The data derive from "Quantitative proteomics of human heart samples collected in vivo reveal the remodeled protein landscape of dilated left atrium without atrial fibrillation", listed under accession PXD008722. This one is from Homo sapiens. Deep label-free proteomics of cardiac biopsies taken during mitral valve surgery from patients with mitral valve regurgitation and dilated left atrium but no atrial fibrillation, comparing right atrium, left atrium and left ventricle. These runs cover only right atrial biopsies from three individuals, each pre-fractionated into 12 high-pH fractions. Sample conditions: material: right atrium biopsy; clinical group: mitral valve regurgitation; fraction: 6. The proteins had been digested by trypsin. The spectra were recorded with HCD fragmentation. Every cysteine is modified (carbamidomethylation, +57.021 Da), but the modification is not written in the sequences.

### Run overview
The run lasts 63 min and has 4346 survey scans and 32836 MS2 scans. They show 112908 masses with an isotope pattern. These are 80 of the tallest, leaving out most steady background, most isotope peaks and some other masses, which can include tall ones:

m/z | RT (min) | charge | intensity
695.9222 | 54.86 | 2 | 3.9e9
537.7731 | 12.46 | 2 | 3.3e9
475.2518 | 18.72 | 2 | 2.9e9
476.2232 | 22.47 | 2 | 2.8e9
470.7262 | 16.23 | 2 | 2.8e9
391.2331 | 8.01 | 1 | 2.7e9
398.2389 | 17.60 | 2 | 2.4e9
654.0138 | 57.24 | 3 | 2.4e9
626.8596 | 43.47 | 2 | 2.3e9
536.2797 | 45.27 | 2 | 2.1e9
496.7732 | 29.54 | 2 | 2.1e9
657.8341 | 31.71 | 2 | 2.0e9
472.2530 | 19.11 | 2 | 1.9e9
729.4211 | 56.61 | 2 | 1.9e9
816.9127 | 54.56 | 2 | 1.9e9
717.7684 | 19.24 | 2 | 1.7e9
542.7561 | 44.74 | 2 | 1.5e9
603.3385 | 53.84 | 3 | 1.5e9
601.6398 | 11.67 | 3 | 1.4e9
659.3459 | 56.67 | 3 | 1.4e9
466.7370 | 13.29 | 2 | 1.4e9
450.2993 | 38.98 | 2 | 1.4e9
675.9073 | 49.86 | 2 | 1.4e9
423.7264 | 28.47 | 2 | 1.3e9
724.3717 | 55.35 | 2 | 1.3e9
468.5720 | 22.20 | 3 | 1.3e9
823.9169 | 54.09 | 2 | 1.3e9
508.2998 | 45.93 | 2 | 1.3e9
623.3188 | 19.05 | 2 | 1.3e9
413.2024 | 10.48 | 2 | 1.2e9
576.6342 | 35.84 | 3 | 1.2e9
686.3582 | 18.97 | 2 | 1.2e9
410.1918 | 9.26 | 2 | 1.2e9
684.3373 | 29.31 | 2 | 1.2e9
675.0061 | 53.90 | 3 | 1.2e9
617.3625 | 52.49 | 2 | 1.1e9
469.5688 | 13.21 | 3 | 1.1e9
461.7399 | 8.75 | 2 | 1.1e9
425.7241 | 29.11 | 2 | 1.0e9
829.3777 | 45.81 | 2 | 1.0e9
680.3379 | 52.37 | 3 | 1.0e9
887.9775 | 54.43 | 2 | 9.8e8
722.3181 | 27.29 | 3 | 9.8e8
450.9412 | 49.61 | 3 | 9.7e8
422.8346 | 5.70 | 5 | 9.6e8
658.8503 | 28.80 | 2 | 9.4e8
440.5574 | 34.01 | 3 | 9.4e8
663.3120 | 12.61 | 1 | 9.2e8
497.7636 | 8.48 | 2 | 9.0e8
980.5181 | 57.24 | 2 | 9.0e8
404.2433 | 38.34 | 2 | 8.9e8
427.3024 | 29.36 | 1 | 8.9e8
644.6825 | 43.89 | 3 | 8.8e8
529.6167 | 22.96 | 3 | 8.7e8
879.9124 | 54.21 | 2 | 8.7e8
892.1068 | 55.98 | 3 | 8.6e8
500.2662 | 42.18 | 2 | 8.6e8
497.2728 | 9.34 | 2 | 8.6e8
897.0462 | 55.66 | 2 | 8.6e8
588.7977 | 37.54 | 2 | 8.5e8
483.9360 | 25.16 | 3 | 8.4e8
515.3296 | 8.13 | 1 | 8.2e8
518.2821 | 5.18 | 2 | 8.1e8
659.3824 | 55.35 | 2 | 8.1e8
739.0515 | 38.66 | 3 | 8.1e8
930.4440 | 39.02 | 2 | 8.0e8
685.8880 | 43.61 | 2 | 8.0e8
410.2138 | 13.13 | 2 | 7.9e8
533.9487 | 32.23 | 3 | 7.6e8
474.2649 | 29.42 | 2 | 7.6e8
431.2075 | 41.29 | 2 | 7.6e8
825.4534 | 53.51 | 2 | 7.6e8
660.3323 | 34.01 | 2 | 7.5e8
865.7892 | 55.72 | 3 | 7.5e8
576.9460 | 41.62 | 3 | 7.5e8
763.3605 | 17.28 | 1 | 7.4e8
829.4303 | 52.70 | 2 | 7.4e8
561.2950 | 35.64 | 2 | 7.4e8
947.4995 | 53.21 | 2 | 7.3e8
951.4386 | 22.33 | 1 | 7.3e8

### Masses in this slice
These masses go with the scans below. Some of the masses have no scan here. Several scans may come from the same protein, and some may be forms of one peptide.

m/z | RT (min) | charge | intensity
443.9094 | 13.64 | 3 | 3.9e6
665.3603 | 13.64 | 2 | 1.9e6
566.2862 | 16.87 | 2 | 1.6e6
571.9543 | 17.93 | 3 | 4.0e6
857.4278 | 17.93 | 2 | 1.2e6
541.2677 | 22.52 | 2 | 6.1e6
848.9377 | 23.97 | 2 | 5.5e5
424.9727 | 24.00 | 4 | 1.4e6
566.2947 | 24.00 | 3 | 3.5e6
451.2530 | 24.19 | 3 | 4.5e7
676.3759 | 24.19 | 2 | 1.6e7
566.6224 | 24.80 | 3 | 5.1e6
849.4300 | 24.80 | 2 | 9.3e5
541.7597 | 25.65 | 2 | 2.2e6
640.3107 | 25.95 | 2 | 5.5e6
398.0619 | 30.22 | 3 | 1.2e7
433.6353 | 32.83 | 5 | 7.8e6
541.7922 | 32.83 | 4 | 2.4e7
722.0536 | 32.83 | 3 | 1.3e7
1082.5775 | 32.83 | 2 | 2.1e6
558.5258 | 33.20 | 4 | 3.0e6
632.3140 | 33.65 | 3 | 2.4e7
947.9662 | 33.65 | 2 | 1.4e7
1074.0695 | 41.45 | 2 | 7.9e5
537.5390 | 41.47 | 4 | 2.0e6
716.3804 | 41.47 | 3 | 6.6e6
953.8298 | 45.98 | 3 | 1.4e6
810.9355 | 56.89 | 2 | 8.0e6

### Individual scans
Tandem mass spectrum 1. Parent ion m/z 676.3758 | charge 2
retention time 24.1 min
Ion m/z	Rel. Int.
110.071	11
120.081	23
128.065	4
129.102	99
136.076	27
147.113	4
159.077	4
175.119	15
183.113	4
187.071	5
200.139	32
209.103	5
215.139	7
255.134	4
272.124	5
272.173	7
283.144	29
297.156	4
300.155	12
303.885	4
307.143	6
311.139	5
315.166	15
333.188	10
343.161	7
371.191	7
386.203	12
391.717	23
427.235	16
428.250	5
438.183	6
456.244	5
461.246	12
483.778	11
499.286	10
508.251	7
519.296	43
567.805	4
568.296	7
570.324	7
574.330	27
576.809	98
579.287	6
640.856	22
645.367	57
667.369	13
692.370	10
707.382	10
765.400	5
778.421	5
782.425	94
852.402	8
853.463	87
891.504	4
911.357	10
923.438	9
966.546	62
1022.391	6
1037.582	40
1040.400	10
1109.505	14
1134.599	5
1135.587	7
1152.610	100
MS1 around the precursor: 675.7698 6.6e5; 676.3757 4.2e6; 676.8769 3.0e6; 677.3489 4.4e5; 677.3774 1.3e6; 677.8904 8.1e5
Marked peaks:
ion	m/z
y(1) +R	175.12
y(3) +SA	333.19
y(4) +Q	461.25
y(5) +L	574.33
y(6) +A	645.37
y(7) +H	782.43
y(7)^2	391.72
y(8) +A	853.46
y(8)^2	427.24
y(9) +L	966.55
y(9)^2	483.78
y(10) +A	1037.58
y(10)^2	519.30
y(11) +N(+0.98)	1152.61
y(11)^2	576.81
y(12)^2 +K	640.86
b(2) +AK	200.14
b(3) +N(+0.98)	315.17
b(4) +A	386.20
b(5) +L	499.29
b(6) +A	570.32
b(7) +H	707.38
b(8) +A	778.42
b(9) +L	891.50
y(7)-NH3	765.40
y(11)-H2O	1134.60
y(11)-NH3	1135.59
y(11)-H2O^2	567.81
y(11)-NH3^2	568.30
b(2)-NH3	183.11
b(3)-H2O	297.16
p-H2O^2	667.37
internal-SA	159.08
internal-N(+0.98)A	187.07
internal-AH	209.10
internal-N(+0.98)AL	300.16
internal-N(+0.98)ALA	371.19
internal-KN(+0.98)AL	428.25
imm. H	110.07
Proposed sequence: AKN(+0.98)ALAHALQSAR
Reliability: high, 99%
From: Myosin-6 (MYH6, P13533) (or a close relative)

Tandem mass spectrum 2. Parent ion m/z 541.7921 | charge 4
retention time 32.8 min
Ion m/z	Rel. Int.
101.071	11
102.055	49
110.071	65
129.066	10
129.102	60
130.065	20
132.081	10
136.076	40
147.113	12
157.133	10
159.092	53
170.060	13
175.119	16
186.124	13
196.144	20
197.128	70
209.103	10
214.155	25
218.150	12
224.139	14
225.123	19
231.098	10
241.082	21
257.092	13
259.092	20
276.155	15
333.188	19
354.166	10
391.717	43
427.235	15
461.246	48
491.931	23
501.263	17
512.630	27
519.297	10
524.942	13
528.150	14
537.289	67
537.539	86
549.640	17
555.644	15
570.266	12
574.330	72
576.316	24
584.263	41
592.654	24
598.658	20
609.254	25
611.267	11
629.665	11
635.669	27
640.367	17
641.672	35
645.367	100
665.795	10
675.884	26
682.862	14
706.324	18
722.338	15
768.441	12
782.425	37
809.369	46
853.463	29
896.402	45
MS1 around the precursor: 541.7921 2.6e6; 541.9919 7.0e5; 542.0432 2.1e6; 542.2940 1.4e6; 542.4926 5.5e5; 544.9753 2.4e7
Relative to scan 1, the neutral mass is about 812.40 Da heavier. The peaks in common include scan 1's y(4), y(5), y(6), y(7), y(7)^2, y(8), y(8)^2 and y(10)^2.
Marked peaks:
ion	m/z
y(1) +R	175.12
y(3) +SA	333.19
y(4) +Q	461.25
y(5) +L	574.33
y(6) +A	645.37
y(7) +H	782.43
y(7)^2	391.72
y(8) +A	853.46
y(8)^2	427.24
y(10)^2 +AL	519.30
y(11)^2 +N	576.32
y(12)^2 +K	640.37
y(13)^2 +A	675.88
y(15)^2 +GK	768.44
y(15)^3	512.63
y(16)^3 +E	555.64
y(17)^3 +E	598.66
y(18)^3 +E	641.67
b(2)-H2O	224.14
b(2)-NH3	225.12
b(3)-NH3	354.17
b(5)-H2O	611.27
b(13)-H2O^2	682.86
a(1)	101.07
a(2)	214.16
p-H2O^4	537.29
p-NH3^4	537.54
internal-GK	186.12
internal-AH	209.10
internal-EE-CO	231.10
internal-EE-H2O	241.08
internal-EE	259.09
imm. E	102.06
imm. H	110.07
Proposed sequence: QLEEEGKAKNALAHALQSAR
Reliability: high, 99%
From: Myosin-6 (MYH6, P13533)

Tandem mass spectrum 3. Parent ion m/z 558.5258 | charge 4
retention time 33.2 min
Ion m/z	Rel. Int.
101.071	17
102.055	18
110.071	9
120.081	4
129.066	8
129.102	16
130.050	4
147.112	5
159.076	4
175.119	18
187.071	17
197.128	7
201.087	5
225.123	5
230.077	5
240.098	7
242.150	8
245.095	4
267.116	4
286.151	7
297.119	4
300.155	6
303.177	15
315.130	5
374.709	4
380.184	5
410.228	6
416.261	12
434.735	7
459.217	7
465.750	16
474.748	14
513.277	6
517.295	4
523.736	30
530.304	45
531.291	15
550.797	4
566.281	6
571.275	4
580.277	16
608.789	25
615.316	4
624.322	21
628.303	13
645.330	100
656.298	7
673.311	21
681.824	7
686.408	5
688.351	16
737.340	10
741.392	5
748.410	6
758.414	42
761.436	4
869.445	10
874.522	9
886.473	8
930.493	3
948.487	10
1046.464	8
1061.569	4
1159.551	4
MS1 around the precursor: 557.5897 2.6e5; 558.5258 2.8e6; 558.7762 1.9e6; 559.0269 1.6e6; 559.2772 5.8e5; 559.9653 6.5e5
Marked peaks:
ion	m/z
y(1) +R	175.12
y(2) +Q	303.18
y(3) +L	416.26
y(4) +N	530.30
y(5) +D	645.33
y(6) +I	758.41
y(7) +Q	886.47
b(2)^2 +KK	129.10
b(8)^2	459.22
b(9) +E	1046.46
b(9)^2	523.74
b(10) +L	1159.55
b(10)^2	580.28
b(11)^2 +G	608.79
b(12)^2 +E	673.31
b(13)^2 +Q	737.34
y(2)-NH3	286.15
y(4)-NH3	513.28
y(5)-NH3	628.30
y(6)-NH3	741.39
y(7)-NH3	869.45
y(7)-H2O^2	434.74
b(7)-H3PO4	748.41
b(7)-H3PO4^2	374.71
b(8)-H3PO4^2	410.23
b(9)-H3PO4	948.49
b(9)-H3PO4^2	474.75
b(10)-H3PO4	1061.57
b(10)-H3PO4^2	531.29
b(10)-H2O^2	571.28
b(12)-H3PO4^2	624.32
b(13)-H3PO4^2	688.35
internal-AD-CO	159.08
internal-AD	187.07
internal-AE	201.09
internal-DN	230.08
internal-QI	242.15
internal-GEQ-H2O	297.12
internal-VAE	300.16
internal-GEQ	315.13
imm. Q	101.07
imm. E	102.06
imm. H	110.07
Proposed sequence: KKHADS(+79.97)VAELGEQIDNLQR
Reliability: fairly high, 85%
From: Myosin-6 (MYH6, P13533) (or a close relative)

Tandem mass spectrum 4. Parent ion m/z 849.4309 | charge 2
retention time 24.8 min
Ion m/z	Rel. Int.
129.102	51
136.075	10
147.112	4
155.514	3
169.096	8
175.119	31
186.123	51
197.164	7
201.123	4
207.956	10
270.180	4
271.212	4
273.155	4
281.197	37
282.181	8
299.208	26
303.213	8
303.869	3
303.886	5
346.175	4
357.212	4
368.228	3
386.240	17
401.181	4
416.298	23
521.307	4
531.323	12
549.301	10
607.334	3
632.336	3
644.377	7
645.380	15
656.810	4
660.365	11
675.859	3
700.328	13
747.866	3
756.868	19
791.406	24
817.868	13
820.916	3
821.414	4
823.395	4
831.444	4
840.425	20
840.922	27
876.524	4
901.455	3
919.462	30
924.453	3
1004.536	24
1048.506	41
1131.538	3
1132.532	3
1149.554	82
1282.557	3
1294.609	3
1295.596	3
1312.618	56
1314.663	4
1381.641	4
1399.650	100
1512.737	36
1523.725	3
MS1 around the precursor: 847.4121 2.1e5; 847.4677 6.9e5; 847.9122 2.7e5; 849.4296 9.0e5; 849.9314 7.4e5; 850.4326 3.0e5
Marked peaks:
ion	m/z
y(1) +R	175.12
y(2) +K	303.21
y(3) +L	416.30
y(4) +D	531.32
y(5) +E	660.37
y(6) +M	791.41
y(7) +Q	919.46
y(8) +Q(+0.98)	1048.51
y(9) +T	1149.55
y(10) +Y	1312.62
y(10)^2	656.81
y(11) +S	1399.65
y(11)^2	700.33
y(12) +L	1512.74
y(12)^2	756.87
y(13)^2 +K	820.92
b(2) +GK	186.12
b(3) +L	299.21
b(4) +S	386.24
b(5) +Y	549.30
b(11)	1282.56
b(13) +LK	1523.73
y(7)-H2O	901.46
y(9)-H2O	1131.54
y(9)-NH3	1132.53
y(10)-H2O	1294.61
y(10)-NH3	1295.60
y(11)-H2O	1381.64
y(12)-H2O^2	747.87
b(2)-NH3	169.10
b(3)-H2O	281.20
b(3)-NH3	282.18
b(4)-H2O	368.23
b(6)-H2O	632.34
a(3)	271.21
a(5)	521.31
p-H2O^2	840.43
p-NH3^2	840.92
internal-LS	201.12
internal-DLK	357.21
imm. Y	136.08
y(13)^2 13C	821.41
Proposed sequence: GKLSYTQ(+0.98)QMEDLKR
Reliability: high, 99%
From: Myosin-6 (MYH6, P13533)

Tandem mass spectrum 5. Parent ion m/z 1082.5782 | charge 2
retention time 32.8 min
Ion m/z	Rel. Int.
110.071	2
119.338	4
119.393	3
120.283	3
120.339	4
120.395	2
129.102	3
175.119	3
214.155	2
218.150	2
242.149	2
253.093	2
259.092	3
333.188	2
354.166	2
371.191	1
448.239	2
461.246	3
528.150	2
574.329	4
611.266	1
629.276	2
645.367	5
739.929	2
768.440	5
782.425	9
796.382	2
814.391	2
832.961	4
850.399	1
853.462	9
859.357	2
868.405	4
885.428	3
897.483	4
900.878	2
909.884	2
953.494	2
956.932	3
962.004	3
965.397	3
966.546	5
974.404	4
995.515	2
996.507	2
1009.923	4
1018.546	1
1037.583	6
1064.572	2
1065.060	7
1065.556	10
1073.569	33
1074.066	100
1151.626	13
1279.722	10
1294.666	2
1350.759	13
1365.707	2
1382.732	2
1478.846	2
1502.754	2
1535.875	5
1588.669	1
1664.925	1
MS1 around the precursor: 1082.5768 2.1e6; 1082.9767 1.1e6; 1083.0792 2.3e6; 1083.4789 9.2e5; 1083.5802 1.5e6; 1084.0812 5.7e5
The same neutral mass as scan 2, at another charge and at about the same time. Recurring here: scan 2's y(1), y(3), y(4), y(5), y(6), y(7), y(8) and y(15)^2.
Marked peaks:
ion	m/z
y(1) +R	175.12
y(3) +SA	333.19
y(4) +Q	461.25
y(5) +L	574.33
y(6) +A	645.37
y(7) +H	782.43
y(8) +A	853.46
y(9) +L	966.55
y(10) +A	1037.58
y(11) +N	1151.63
y(12) +K	1279.72
y(13) +A	1350.76
y(14) +K	1478.85
y(14)^2	739.93
y(15) +G	1535.88
y(15)^2	768.44
y(16) +E	1664.93
y(16)^2	832.96
y(17)^2 +E	897.48
y(18)^2 +E	962.00
y(19)^2 +L	1018.55
b(2) +QL	242.15
b(3) +E	371.19
b(5) +EE	629.28
b(7) +GK	814.39
b(8) +A	885.43
b(13)	1382.73
b(19)^2	995.52
y(18)-NH3^2	953.49
b(3)-NH3	354.17
b(5)-H2O	611.27
b(7)-H2O	796.38
b(8)-NH3	868.41
b(9)-NH3	996.51
b(12)-NH3	1294.67
b(13)-NH3	1365.71
b(14)-NH3	1502.75
a(2)	214.16
p-H2O^2	1073.57
p-NH3^2	1074.07
internal-EE	259.09
imm. H	110.07
Proposed sequence: QLEEEGKAKNALAHALQSAR
Reliability: high, 99%
From: Myosin-6 (MYH6, P13533)

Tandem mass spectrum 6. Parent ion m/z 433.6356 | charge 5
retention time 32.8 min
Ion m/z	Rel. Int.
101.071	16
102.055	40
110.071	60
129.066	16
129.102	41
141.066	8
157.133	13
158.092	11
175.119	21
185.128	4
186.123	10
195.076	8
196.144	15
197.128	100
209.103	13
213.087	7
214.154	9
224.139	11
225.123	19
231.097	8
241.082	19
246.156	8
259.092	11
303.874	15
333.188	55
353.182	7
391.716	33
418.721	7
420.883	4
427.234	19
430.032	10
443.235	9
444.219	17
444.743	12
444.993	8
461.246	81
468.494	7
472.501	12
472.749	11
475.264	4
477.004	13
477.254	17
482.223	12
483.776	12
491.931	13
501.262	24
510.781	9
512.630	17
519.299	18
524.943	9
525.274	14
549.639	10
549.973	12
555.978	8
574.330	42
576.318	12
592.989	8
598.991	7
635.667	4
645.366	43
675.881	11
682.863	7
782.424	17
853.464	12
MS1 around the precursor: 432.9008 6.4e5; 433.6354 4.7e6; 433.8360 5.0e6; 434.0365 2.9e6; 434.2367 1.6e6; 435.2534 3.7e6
The same neutral mass as scan 5, at another charge and at about the same time. Recurring here: that scan's y(1), y(3), y(4), y(5), y(6), y(7) and y(8).
Marked peaks:
ion	m/z
y(1) +R	175.12
y(2) +A	246.16
y(3) +S	333.19
y(4) +Q	461.25
y(5) +L	574.33
y(6) +A	645.37
y(7) +H	782.42
y(7)^2	391.72
y(8) +A	853.46
y(8)^2	427.23
y(9)^2 +L	483.78
y(10)^2 +A	519.30
y(11)^2 +N	576.32
y(13)^2 +AK	675.88
y(15)^3 +GK	512.63
y(1)-NH3	158.09
y(4)-H2O	443.24
y(4)-NH3	444.22
y(8)-NH3^2	418.72
y(9)-NH3^2	475.26
y(10)-NH3^2	510.78
b(2)-H2O	224.14
b(2)-NH3	225.12
b(3)-H2O	353.18
b(4)-H2O	482.22
b(13)-H2O^2	682.86
a(1)	101.07
a(2)	214.15
p-H2O^5	430.03
internal-AL-CO	157.13
internal-AL	185.13
internal-GK	186.12
internal-AH	209.10
internal-EE-CO	231.10
internal-EE-H2O	241.08
internal-EE	259.09
imm. E	102.06
imm. H	110.07
Proposed sequence: QLEEEGKAKNALAHALQSAR
Reliability: high, 99%
From: Myosin-6 (MYH6, P13533)

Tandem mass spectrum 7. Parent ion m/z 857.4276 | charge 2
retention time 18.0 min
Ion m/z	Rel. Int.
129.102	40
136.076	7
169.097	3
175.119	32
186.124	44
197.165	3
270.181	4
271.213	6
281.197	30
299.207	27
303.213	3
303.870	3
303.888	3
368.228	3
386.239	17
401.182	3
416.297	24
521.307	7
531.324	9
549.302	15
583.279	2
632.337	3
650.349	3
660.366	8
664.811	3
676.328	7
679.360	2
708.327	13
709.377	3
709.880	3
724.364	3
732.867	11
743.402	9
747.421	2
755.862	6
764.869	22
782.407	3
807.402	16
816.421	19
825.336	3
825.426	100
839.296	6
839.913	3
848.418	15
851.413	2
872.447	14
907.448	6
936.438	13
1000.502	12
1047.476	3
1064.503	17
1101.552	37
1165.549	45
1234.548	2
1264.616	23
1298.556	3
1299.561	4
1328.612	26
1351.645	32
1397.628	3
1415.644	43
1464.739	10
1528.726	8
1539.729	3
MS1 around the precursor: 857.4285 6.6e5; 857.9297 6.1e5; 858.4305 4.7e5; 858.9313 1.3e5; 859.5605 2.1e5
Relative to scan 4, this peptide measures about 15.99 Da heavier. The peaks in common include that scan's b(3), b(4), b(5), y(1), y(2), y(3), y(4) and y(5). Moved by the same mass: that scan's b(11) to 1298.56, b(13) to 1539.73, y(6) to 807.40, y(8) to 1064.50, y(9) to 1165.55.
Marked peaks:
ion	m/z
y(1) +R	175.12
y(2) +K	303.21
y(3) +L	416.30
y(4) +D	531.32
y(5) +E	660.37
y(6) +M(+15.99)	807.40
y(7) +Q(+0.98)	936.44
y(8) +Q	1064.50
y(9) +T	1165.55
y(9)^2	583.28
y(10) +Y	1328.61
y(10)^2	664.81
y(11) +S	1415.64
y(11)^2	708.33
y(12) +L	1528.73
y(12)^2	764.87
b(2) +GK	186.12
b(3) +L	299.21
b(4) +S	386.24
b(5) +Y	549.30
b(6) +T	650.35
b(8) +QQ(+0.98)	907.45
b(11) +M(+15.99)ED	1298.56
b(13) +LK	1539.73
y(6)-CH4SO	743.40
y(7)-CH4SO	872.45
y(8)-CH4SO	1000.50
y(8)-NH3	1047.48
y(9)-CH4SO	1101.55
y(10)-CH4SO	1264.62
y(11)-CH4SO	1351.65
y(11)-H2O	1397.63
y(11)-CH4SO^2	676.33
y(12)-CH4SO	1464.74
y(12)-CH4SO^2	732.87
y(12)-H2O^2	755.86
b(2)-NH3	169.10
b(3)-H2O	281.20
b(4)-H2O	368.23
b(6)-H2O	632.34
b(11)-CH4SO	1234.55
a(3)	271.21
a(5)	521.31
p-CH4SO^2	825.43
p-H2O^2	848.42
imm. Y	136.08
b(11) 13C	1299.56
Proposed sequence: GKLSYTQQ(+0.98)M(+15.99)EDLKR
Reliability: high, 98%
From: Myosin-6 (MYH6, P13533)

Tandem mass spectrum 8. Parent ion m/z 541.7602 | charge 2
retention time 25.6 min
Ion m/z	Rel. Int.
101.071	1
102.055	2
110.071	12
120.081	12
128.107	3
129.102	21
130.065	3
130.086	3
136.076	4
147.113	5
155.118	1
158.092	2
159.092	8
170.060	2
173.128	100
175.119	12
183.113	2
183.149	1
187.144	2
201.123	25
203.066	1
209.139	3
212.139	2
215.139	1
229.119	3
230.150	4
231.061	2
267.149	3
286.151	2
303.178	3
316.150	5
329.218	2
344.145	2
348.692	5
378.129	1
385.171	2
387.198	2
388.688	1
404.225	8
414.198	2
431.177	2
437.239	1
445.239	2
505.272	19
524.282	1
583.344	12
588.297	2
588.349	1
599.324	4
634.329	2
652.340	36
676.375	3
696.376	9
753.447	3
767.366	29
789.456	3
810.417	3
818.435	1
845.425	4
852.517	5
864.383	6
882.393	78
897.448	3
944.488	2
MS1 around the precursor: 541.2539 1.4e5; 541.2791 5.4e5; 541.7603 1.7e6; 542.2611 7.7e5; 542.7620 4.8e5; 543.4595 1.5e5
Marked peaks:
ion	m/z
y(1) +R	175.12
y(2) +Q	303.18
y(3) +T	404.23
y(4) +T	505.27
y(5) +F	652.34
y(6) +D	767.37
y(7) +N(+0.98)	882.39
b(2) +SL	201.12
b(3) +N(+0.98)	316.15
b(4) +D	431.18
y(1)-NH3	158.09
y(2)-NH3	286.15
y(3)-NH3	387.20
y(5)-H2O	634.33
y(7)-H2O	864.38
b(2)-H2O	183.11
a(2)	173.13
internal-N(+0.98)D-CO	203.07
internal-LN(+0.98)	229.12
internal-N(+0.98)D	231.06
internal-LN(+0.98)D	344.15
internal-N(+0.98)DF	378.13
imm. Q	101.07
imm. F	120.08
Proposed sequence: SLN(+0.98)DFTTQR
Reliability: high, 99%
From: Myosin-6 (MYH6, P13533)

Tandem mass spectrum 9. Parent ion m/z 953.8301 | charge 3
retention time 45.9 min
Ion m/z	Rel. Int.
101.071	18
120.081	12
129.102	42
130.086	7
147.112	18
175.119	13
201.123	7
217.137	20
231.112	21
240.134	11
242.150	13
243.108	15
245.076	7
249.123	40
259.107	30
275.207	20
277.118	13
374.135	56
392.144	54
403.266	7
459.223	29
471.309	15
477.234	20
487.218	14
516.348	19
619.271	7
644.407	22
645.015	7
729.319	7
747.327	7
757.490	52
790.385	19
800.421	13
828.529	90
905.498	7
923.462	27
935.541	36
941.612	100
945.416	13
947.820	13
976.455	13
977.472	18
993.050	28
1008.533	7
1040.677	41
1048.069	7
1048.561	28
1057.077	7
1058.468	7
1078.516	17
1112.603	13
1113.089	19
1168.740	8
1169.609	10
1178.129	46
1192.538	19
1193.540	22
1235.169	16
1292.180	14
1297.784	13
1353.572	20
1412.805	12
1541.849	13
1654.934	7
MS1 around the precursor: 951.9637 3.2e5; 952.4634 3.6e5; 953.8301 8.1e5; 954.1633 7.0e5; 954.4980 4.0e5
Marked peaks:
ion	m/z
y(1) +K	147.11
y(2) +K	275.21
y(3) +Q	403.27
y(4) +L	516.35
y(5) +Q	644.41
y(6) +L	757.49
y(7) +A	828.53
y(8) +L	941.61
y(8)^2	471.31
y(9) +V	1040.68
y(10) +Q	1168.74
y(11) +E	1297.78
y(12) +D	1412.81
y(13) +E	1541.85
y(14) +I	1654.93
y(16)^2 +SK	935.54
y(17)^2 +N(+0.98)	993.05
y(18)^2 +Q	1057.08
y(20)^2 +NQ	1178.13
y(22)^2 +DI	1292.18
b(2) +EF	277.12
b(3) +D	392.14
b(5) +IN	619.27
b(6) +Q	747.33
y(1)-H2O	129.10
y(1)-NH3	130.09
y(18)-H2O^2	1048.07
y(18)-NH3^2	1048.56
y(20)-NH3^2	1169.61
b(2)-H2O	259.11
b(3)-H2O	374.14
b(4)-H2O	487.22
b(6)-H2O	729.32
a(2)	249.12
p-H2O^3	947.82
internal-LQ	242.15
internal-NQ	243.11
internal-ED	245.08
imm. Q	101.07
imm. F	120.08
Proposed sequence: EFDINQQN(+0.98)SKIEDEQVLALQLQKK
Reliability: fairly high, 95%
From: Myosin-6 (MYH6, P13533)

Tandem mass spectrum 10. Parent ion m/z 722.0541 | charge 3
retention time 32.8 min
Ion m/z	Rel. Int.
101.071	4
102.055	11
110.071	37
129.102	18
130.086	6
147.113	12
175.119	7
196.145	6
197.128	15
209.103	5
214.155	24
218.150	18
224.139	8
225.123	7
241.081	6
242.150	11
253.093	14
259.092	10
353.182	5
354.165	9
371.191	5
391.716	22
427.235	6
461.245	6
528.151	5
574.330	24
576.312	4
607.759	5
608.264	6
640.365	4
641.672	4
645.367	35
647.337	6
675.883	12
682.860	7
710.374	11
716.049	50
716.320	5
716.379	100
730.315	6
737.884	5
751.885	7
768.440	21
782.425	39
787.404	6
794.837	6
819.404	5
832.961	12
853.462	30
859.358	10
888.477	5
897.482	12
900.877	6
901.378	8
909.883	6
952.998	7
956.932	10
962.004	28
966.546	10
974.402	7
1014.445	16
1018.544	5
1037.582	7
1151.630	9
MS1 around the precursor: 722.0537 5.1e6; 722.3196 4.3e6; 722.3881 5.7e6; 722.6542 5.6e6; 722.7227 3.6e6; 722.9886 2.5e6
Same neutral mass as scan 6, in a different charge state and at about the same time. Shared peaks include that scan's y(5), y(6), y(7), y(7)^2, y(8), y(8)^2, y(11)^2 and y(13)^2.
Marked peaks:
ion	m/z
y(1) +R	175.12
y(4) +QSA	461.25
y(5) +L	574.33
y(6) +A	645.37
y(7) +H	782.43
y(7)^2	391.72
y(8) +A	853.46
y(8)^2	427.24
y(9) +L	966.55
y(10) +A	1037.58
y(11) +N	1151.63
y(11)^2	576.31
y(12)^2 +K	640.37
y(13)^2 +A	675.88
y(15)^2 +GK	768.44
y(16)^2 +E	832.96
y(17)^2 +E	897.48
y(18)^2 +E	962.00
y(18)^3	641.67
y(19)^2 +L	1018.54
b(2) +QL	242.15
b(3) +E	371.19
y(17)-H2O^2	888.48
y(18)-H2O^2	953.00
b(2)-H2O	224.14
b(2)-NH3	225.12
b(3)-H2O	353.18
b(3)-NH3	354.17
b(12)-H2O^2	647.34
b(13)-H2O^2	682.86
b(14)-NH3^2	751.89
b(15)-NH3^2	787.40
a(1)	101.07
a(2)	214.16
p-H2O^3	716.05
p-NH3^3	716.38
internal-AH	209.10
internal-EE-H2O	241.08
internal-EE	259.09
imm. E	102.06
imm. H	110.07
Proposed sequence: QLEEEGKAKNALAHALQSAR
Reliability: high, 99%
From: Myosin-6 (MYH6, P13533)

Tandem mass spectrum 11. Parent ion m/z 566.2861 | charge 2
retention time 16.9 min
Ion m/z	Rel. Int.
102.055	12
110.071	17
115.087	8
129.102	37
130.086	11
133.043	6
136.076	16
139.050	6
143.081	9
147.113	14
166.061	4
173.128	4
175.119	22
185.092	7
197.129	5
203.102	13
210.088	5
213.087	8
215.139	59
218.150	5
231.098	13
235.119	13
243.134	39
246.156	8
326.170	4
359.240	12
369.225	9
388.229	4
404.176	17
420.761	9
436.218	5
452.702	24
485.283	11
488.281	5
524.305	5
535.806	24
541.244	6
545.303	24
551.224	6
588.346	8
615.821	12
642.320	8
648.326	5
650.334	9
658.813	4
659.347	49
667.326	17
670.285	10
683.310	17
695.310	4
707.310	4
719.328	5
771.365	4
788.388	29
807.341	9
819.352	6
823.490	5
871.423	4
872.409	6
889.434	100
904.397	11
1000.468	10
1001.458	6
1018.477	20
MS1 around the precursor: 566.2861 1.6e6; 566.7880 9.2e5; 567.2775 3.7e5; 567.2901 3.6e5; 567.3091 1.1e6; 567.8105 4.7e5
Marked peaks:
ion	m/z
y(1) +R	175.12
y(2) +A	246.16
y(3) +L	359.24
y(4) +E	488.28
y(5) +G	545.30
y(6) +N	659.35
y(7) +E	788.39
y(8) +T	889.43
y(9) +Q(+0.98)	1018.48
b(2) +LQ(+0.98)	243.13
y(6)-NH3	642.32
y(7)-NH3	771.37
y(8)-H2O	871.42
y(8)-NH3	872.41
y(8)-H2O^2	436.22
y(9)-H2O	1000.47
y(9)-NH3	1001.46
b(3)-H2O	326.17
a(2)	215.14
internal-Q(+0.98)T-CO	203.10
internal-Q(+0.98)T-H2O	213.09
internal-Q(+0.98)T	231.10
imm. E	102.06
Proposed sequence: LQ(+0.98)TENGELAR
Reliability: high, 99%
From: Myosin-6 (MYH6, P13533)

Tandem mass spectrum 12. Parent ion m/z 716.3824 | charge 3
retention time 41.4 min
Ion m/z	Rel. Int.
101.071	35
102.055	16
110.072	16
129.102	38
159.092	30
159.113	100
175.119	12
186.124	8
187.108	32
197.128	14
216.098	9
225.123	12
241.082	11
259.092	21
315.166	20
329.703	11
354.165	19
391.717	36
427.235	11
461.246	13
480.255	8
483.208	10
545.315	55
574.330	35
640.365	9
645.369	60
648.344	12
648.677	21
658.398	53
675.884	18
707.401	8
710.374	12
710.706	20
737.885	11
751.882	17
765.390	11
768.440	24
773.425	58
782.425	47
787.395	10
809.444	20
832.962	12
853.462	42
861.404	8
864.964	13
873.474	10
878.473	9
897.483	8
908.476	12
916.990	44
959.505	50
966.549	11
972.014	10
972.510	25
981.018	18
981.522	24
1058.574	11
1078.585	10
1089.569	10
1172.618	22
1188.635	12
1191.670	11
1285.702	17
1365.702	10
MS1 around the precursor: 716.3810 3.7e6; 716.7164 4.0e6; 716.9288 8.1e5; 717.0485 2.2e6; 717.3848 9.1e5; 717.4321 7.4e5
Relative to scan 2, the neutral mass is about 17.01 Da lighter. Shared peaks include scan 2's y(6), y(7), y(7)^2, y(8), y(8)^2, y(12)^2, y(13)^2 and y(15)^2.
Marked peaks:
ion	m/z
y(1) +R	175.12
y(4) +QSA	461.25
y(5) +L	574.33
y(6) +A	645.37
y(7) +H	782.43
y(7)^2	391.72
y(8) +A	853.46
y(8)^2	427.24
y(9) +L	966.55
y(12)^2 +KNA	640.37
y(13)^2 +A	675.88
y(15)^2 +GK	768.44
y(16)^2 +E	832.96
y(17)^2 +E	897.48
b(2) +(-17.03)-QL	225.12
b(3) +E	354.17
b(4) +E	483.21
b(13)	1365.70
b(14)^2 +H	751.88
b(15)^2 +A	787.40
a(2)	197.13
p-H2O^3	710.37
p-NH3^3	710.71
imm. Q	101.07
imm. E	102.06
imm. H	110.07
Proposed sequence: (-17.03)-QLEEEGKAKNALAHALQSAR
Reliability: fairly high, 90%
From: Myosin-6 (MYH6, P13533)
Looks chimeric with: SVQSQGFKLNVWDIGGQRK [z=3] - b(2) 187.11, b(3) 315.17, y(5) 545.32, y(6) 658.40, y(7) 773.43, y(8) 959.51, y(9) 1058.57, b(10) 1089.57, y(10) 1172.62, b(11) 1188.64, y(11) 1285.70

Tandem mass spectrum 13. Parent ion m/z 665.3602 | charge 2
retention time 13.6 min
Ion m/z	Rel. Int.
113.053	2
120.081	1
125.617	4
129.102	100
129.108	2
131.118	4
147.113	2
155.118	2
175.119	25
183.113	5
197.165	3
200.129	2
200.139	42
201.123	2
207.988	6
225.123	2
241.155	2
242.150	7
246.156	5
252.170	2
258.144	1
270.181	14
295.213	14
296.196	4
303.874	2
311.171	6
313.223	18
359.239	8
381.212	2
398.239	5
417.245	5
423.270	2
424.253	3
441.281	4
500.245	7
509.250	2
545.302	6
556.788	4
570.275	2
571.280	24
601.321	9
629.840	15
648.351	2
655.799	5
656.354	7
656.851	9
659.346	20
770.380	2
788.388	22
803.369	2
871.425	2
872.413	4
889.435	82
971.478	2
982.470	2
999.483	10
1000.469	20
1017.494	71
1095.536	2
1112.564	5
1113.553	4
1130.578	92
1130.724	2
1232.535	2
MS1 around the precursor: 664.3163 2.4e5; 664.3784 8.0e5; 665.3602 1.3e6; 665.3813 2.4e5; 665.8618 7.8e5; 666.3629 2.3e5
Against scan 11, the neutral mass is about 198.15 Da heavier. The peaks in common include that scan's y(1), y(2), y(3), y(5), y(6), y(7) and y(8). Shifted by that mass: scan 11's b(2) to 441.28 (b(4) here).
Marked peaks:
ion	m/z
y(1) +R	175.12
y(2) +A	246.16
y(3) +L	359.24
y(5) +GE	545.30
y(6) +N	659.35
y(7) +E	788.39
y(8) +T	889.44
y(9) +Q	1017.49
y(9)^2	509.25
y(10) +L	1130.58
y(11)^2 +K	629.84
b(2) +AK	200.14
b(3) +L	313.22
b(4) +Q	441.28
b(9)	971.48
y(7)-H2O	770.38
y(8)-H2O	871.43
y(8)-NH3	872.41
y(9)-H2O	999.48
y(9)-NH3	1000.47
y(9)-H2O^2	500.25
y(10)-H2O	1112.56
y(10)-NH3	1113.55
y(10)-H2O^2	556.79
b(2)-NH3	183.11
b(3)-H2O	295.21
b(3)-NH3	296.20
b(4)-H2O	423.27
b(4)-NH3	424.25
p-H2O^2	656.35
p-NH3^2	656.85
internal-LQ	242.15
Proposed sequence: AKLQTENGELAR
Reliability: high, 99%
From: Myosin-6 (MYH6, P13533)

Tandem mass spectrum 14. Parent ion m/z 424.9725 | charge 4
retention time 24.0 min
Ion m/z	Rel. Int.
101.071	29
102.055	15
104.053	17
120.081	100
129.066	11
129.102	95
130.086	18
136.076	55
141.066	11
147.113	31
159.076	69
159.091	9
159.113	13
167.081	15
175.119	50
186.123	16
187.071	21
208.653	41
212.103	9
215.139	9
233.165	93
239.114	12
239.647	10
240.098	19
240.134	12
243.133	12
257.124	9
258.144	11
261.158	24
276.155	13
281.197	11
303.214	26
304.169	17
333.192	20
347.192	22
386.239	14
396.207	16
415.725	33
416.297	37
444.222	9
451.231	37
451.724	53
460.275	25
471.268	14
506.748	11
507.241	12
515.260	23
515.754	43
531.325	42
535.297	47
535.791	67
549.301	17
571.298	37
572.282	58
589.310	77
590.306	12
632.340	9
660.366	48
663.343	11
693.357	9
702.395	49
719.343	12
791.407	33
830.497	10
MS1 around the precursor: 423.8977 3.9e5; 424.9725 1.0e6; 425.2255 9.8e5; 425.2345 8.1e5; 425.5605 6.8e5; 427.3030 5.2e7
Compared with scan 4, this peptide measures about 0.99 Da lighter. Recurring here: scan 4's b(4), b(5), y(1), y(2), y(3), y(4), y(5) and y(6).
Marked peaks:
ion	m/z
y(1) +R	175.12
y(2) +K	303.21
y(3) +L	416.30
y(3)^2	208.65
y(4) +D	531.33
y(5) +E	660.37
y(6) +M	791.41
y(6)^2	396.21
b(2) +GK	186.12
b(4) +LS	386.24
b(5) +Y	549.30
y(7)-H2O^2	451.23
y(7)-NH3^2	451.72
y(8)-H2O^2	515.26
y(8)-NH3^2	515.75
b(3)-H2O	281.20
b(6)-H2O	632.34
imm. Q	101.07
imm. E	102.06
imm. M	104.05
imm. Y	136.08
Proposed sequence: GKLSYTQQMEDLKR
Reliability: high, 99%
From: Myosin-6 (MYH6, P13533)

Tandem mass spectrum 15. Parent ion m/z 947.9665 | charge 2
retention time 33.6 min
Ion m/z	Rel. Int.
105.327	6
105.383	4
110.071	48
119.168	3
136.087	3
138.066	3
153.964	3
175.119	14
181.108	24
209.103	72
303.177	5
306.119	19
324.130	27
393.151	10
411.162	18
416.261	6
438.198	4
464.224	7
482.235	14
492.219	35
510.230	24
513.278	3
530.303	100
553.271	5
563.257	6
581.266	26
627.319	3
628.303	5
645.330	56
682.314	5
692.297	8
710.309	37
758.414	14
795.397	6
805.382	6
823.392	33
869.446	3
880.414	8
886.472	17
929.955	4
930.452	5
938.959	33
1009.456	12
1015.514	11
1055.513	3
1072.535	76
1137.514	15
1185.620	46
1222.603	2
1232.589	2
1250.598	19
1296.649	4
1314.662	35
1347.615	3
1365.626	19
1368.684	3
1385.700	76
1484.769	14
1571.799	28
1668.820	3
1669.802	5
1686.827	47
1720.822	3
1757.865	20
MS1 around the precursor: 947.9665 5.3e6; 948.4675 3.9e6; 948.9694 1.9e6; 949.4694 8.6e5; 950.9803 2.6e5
Against scan 3, this peptide measures about 336.16 Da lighter. The peaks in common include scan 3's y(1), y(2), y(3), y(4), y(5), y(6) and y(7). Moved by the same mass: scan 3's b(9) to 710.31 (b(7) here), b(10) to 823.39 (b(8) here).
Marked peaks:
ion	m/z
y(1) +R	175.12
y(2) +Q	303.18
y(3) +L	416.26
y(4) +N	530.30
y(5) +D	645.33
y(6) +I	758.41
y(7) +Q	886.47
y(8) +E	1015.51
y(9) +G	1072.54
y(10) +L	1185.62
y(11) +E	1314.66
y(12) +A	1385.70
y(13) +V	1484.77
y(14) +S	1571.80
y(15) +D	1686.83
y(16) +A	1757.87
b(2) +HA	209.10
b(3) +D	324.13
b(4) +S	411.16
b(5) +V	510.23
b(6) +A	581.27
b(7) +E	710.31
b(8) +L	823.39
b(9) +G	880.41
b(10) +E	1009.46
b(11) +Q	1137.51
b(12) +I	1250.60
b(13) +D	1365.63
b(16) +NLQ	1720.82
y(4)-NH3	513.28
y(5)-H2O	627.32
y(5)-NH3	628.30
y(7)-NH3	869.45
y(9)-NH3	1055.51
y(11)-H2O	1296.65
y(12)-NH3	1368.68
y(15)-H2O	1668.82
y(15)-NH3	1669.80
b(3)-H2O	306.12
b(4)-H2O	393.15
b(5)-H2O	492.22
b(6)-H2O	563.26
b(7)-H2O	692.30
b(8)-H2O	805.38
b(12)-H2O	1232.59
b(13)-H2O	1347.62
a(2)	181.11
a(5)	482.24
a(6)	553.27
a(7)	682.31
a(8)	795.40
a(12)	1222.60
p-H2O^2	938.96
imm. H	110.07
Proposed sequence: HADSVAELGEQIDNLQR
Reliability: high, 99%
From: Myosin-6 (MYH6, P13533) (or a close relative)

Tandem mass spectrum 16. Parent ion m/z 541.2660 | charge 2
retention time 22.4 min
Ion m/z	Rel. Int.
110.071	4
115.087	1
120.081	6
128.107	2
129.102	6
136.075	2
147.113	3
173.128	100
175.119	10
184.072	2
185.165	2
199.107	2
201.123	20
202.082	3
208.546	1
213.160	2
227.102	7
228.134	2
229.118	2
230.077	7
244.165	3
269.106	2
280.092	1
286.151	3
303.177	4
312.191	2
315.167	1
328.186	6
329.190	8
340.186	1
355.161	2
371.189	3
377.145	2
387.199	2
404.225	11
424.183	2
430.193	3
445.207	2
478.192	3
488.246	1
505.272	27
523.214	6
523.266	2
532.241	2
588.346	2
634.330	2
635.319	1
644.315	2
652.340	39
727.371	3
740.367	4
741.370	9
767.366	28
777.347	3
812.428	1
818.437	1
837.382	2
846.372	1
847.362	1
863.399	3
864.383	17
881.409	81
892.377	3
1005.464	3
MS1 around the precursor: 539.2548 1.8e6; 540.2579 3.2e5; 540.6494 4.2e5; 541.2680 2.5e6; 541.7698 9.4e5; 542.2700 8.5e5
Relative to scan 8, the neutral mass is about 0.99 Da lighter. Shared peaks include scan 8's b(2), y(1), y(2), y(3), y(4), y(5) and y(6). Shifted by that mass: that scan's b(3) to 315.17, b(4) to 430.19, y(7) to 881.41.
Marked peaks:
ion	m/z
y(1) +R	175.12
y(2) +Q	303.18
y(3) +T	404.23
y(4) +T	505.27
y(5) +F	652.34
y(6) +D	767.37
y(7) +N	881.41
b(2) +SL	201.12
b(3) +N	315.17
b(4) +D	430.19
y(2)-NH3	286.15
y(3)-NH3	387.20
y(4)-NH3	488.25
y(5)-H2O	634.33
y(5)-NH3	635.32
y(7)-H2O	863.40
y(7)-NH3	864.38
a(2)	173.13
internal-ND-CO	202.08
internal-LN	228.13
internal-ND	230.08
internal-NDF	377.15
internal-NDFT	478.19
imm. F	120.08
Proposed sequence: SLNDFTTQR
Reliability: high, 99%
From: Myosin-6 (MYH6, P13533)

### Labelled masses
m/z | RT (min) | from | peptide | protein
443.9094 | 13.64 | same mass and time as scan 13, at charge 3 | AKLQTENGELAR | MYH6
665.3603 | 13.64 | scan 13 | AKLQTENGELAR | MYH6
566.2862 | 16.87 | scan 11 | LQ(+0.98)TENGELAR | MYH6
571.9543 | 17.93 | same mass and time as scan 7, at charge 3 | GKLSYTQQ(+0.98)M(+15.99)EDLKR | MYH6
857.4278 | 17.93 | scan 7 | GKLSYTQQ(+0.98)M(+15.99)EDLKR | MYH6
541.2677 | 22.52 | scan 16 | SLNDFTTQR | MYH6
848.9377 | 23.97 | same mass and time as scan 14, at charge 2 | GKLSYTQQMEDLKR | MYH6
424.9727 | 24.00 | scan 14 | GKLSYTQQMEDLKR | MYH6
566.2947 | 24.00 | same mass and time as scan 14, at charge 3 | GKLSYTQQMEDLKR | MYH6
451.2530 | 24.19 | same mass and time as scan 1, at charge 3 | AKN(+0.98)ALAHALQSAR | MYH6 (or a close relative)
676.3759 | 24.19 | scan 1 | AKN(+0.98)ALAHALQSAR | MYH6 (or a close relative)
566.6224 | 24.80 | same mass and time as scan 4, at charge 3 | GKLSYTQ(+0.98)QMEDLKR | MYH6
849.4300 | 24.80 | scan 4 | GKLSYTQ(+0.98)QMEDLKR | MYH6
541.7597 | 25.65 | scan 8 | SLN(+0.98)DFTTQR | MYH6
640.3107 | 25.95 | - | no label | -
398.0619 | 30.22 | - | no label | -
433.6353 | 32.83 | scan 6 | QLEEEGKAKNALAHALQSAR | MYH6
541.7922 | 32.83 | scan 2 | QLEEEGKAKNALAHALQSAR | MYH6
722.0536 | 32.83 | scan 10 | QLEEEGKAKNALAHALQSAR | MYH6
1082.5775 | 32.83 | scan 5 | QLEEEGKAKNALAHALQSAR | MYH6
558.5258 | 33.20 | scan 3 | KKHADS(+79.97)VAELGEQIDNLQR | MYH6 (or a close relative)
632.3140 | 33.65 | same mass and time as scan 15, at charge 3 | HADSVAELGEQIDNLQR | MYH6 (or a close relative)
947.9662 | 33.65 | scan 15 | HADSVAELGEQIDNLQR | MYH6 (or a close relative)
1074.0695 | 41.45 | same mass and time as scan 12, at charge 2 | (-17.03)-QLEEEGKAKNALAHALQSAR | MYH6
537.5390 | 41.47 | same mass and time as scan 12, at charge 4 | (-17.03)-QLEEEGKAKNALAHALQSAR | MYH6
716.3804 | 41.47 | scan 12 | (-17.03)-QLEEEGKAKNALAHALQSAR | MYH6
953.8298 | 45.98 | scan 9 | EFDINQQN(+0.98)SKIEDEQVLALQLQKK | MYH6
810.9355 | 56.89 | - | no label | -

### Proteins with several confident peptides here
- Scans 1, 2, 3, 4, 5, 6, 7, 8, 9, 10, 11, 12, 13, 14, 15 and 16: 9 peptides of Myosin-6 (MYH6, P13533). These scans cover residues 1086-1109, 1196-1214, 1271-1291 and 1306-1339 of its 1939 residues. 3 of the peptides could also come from a close relative.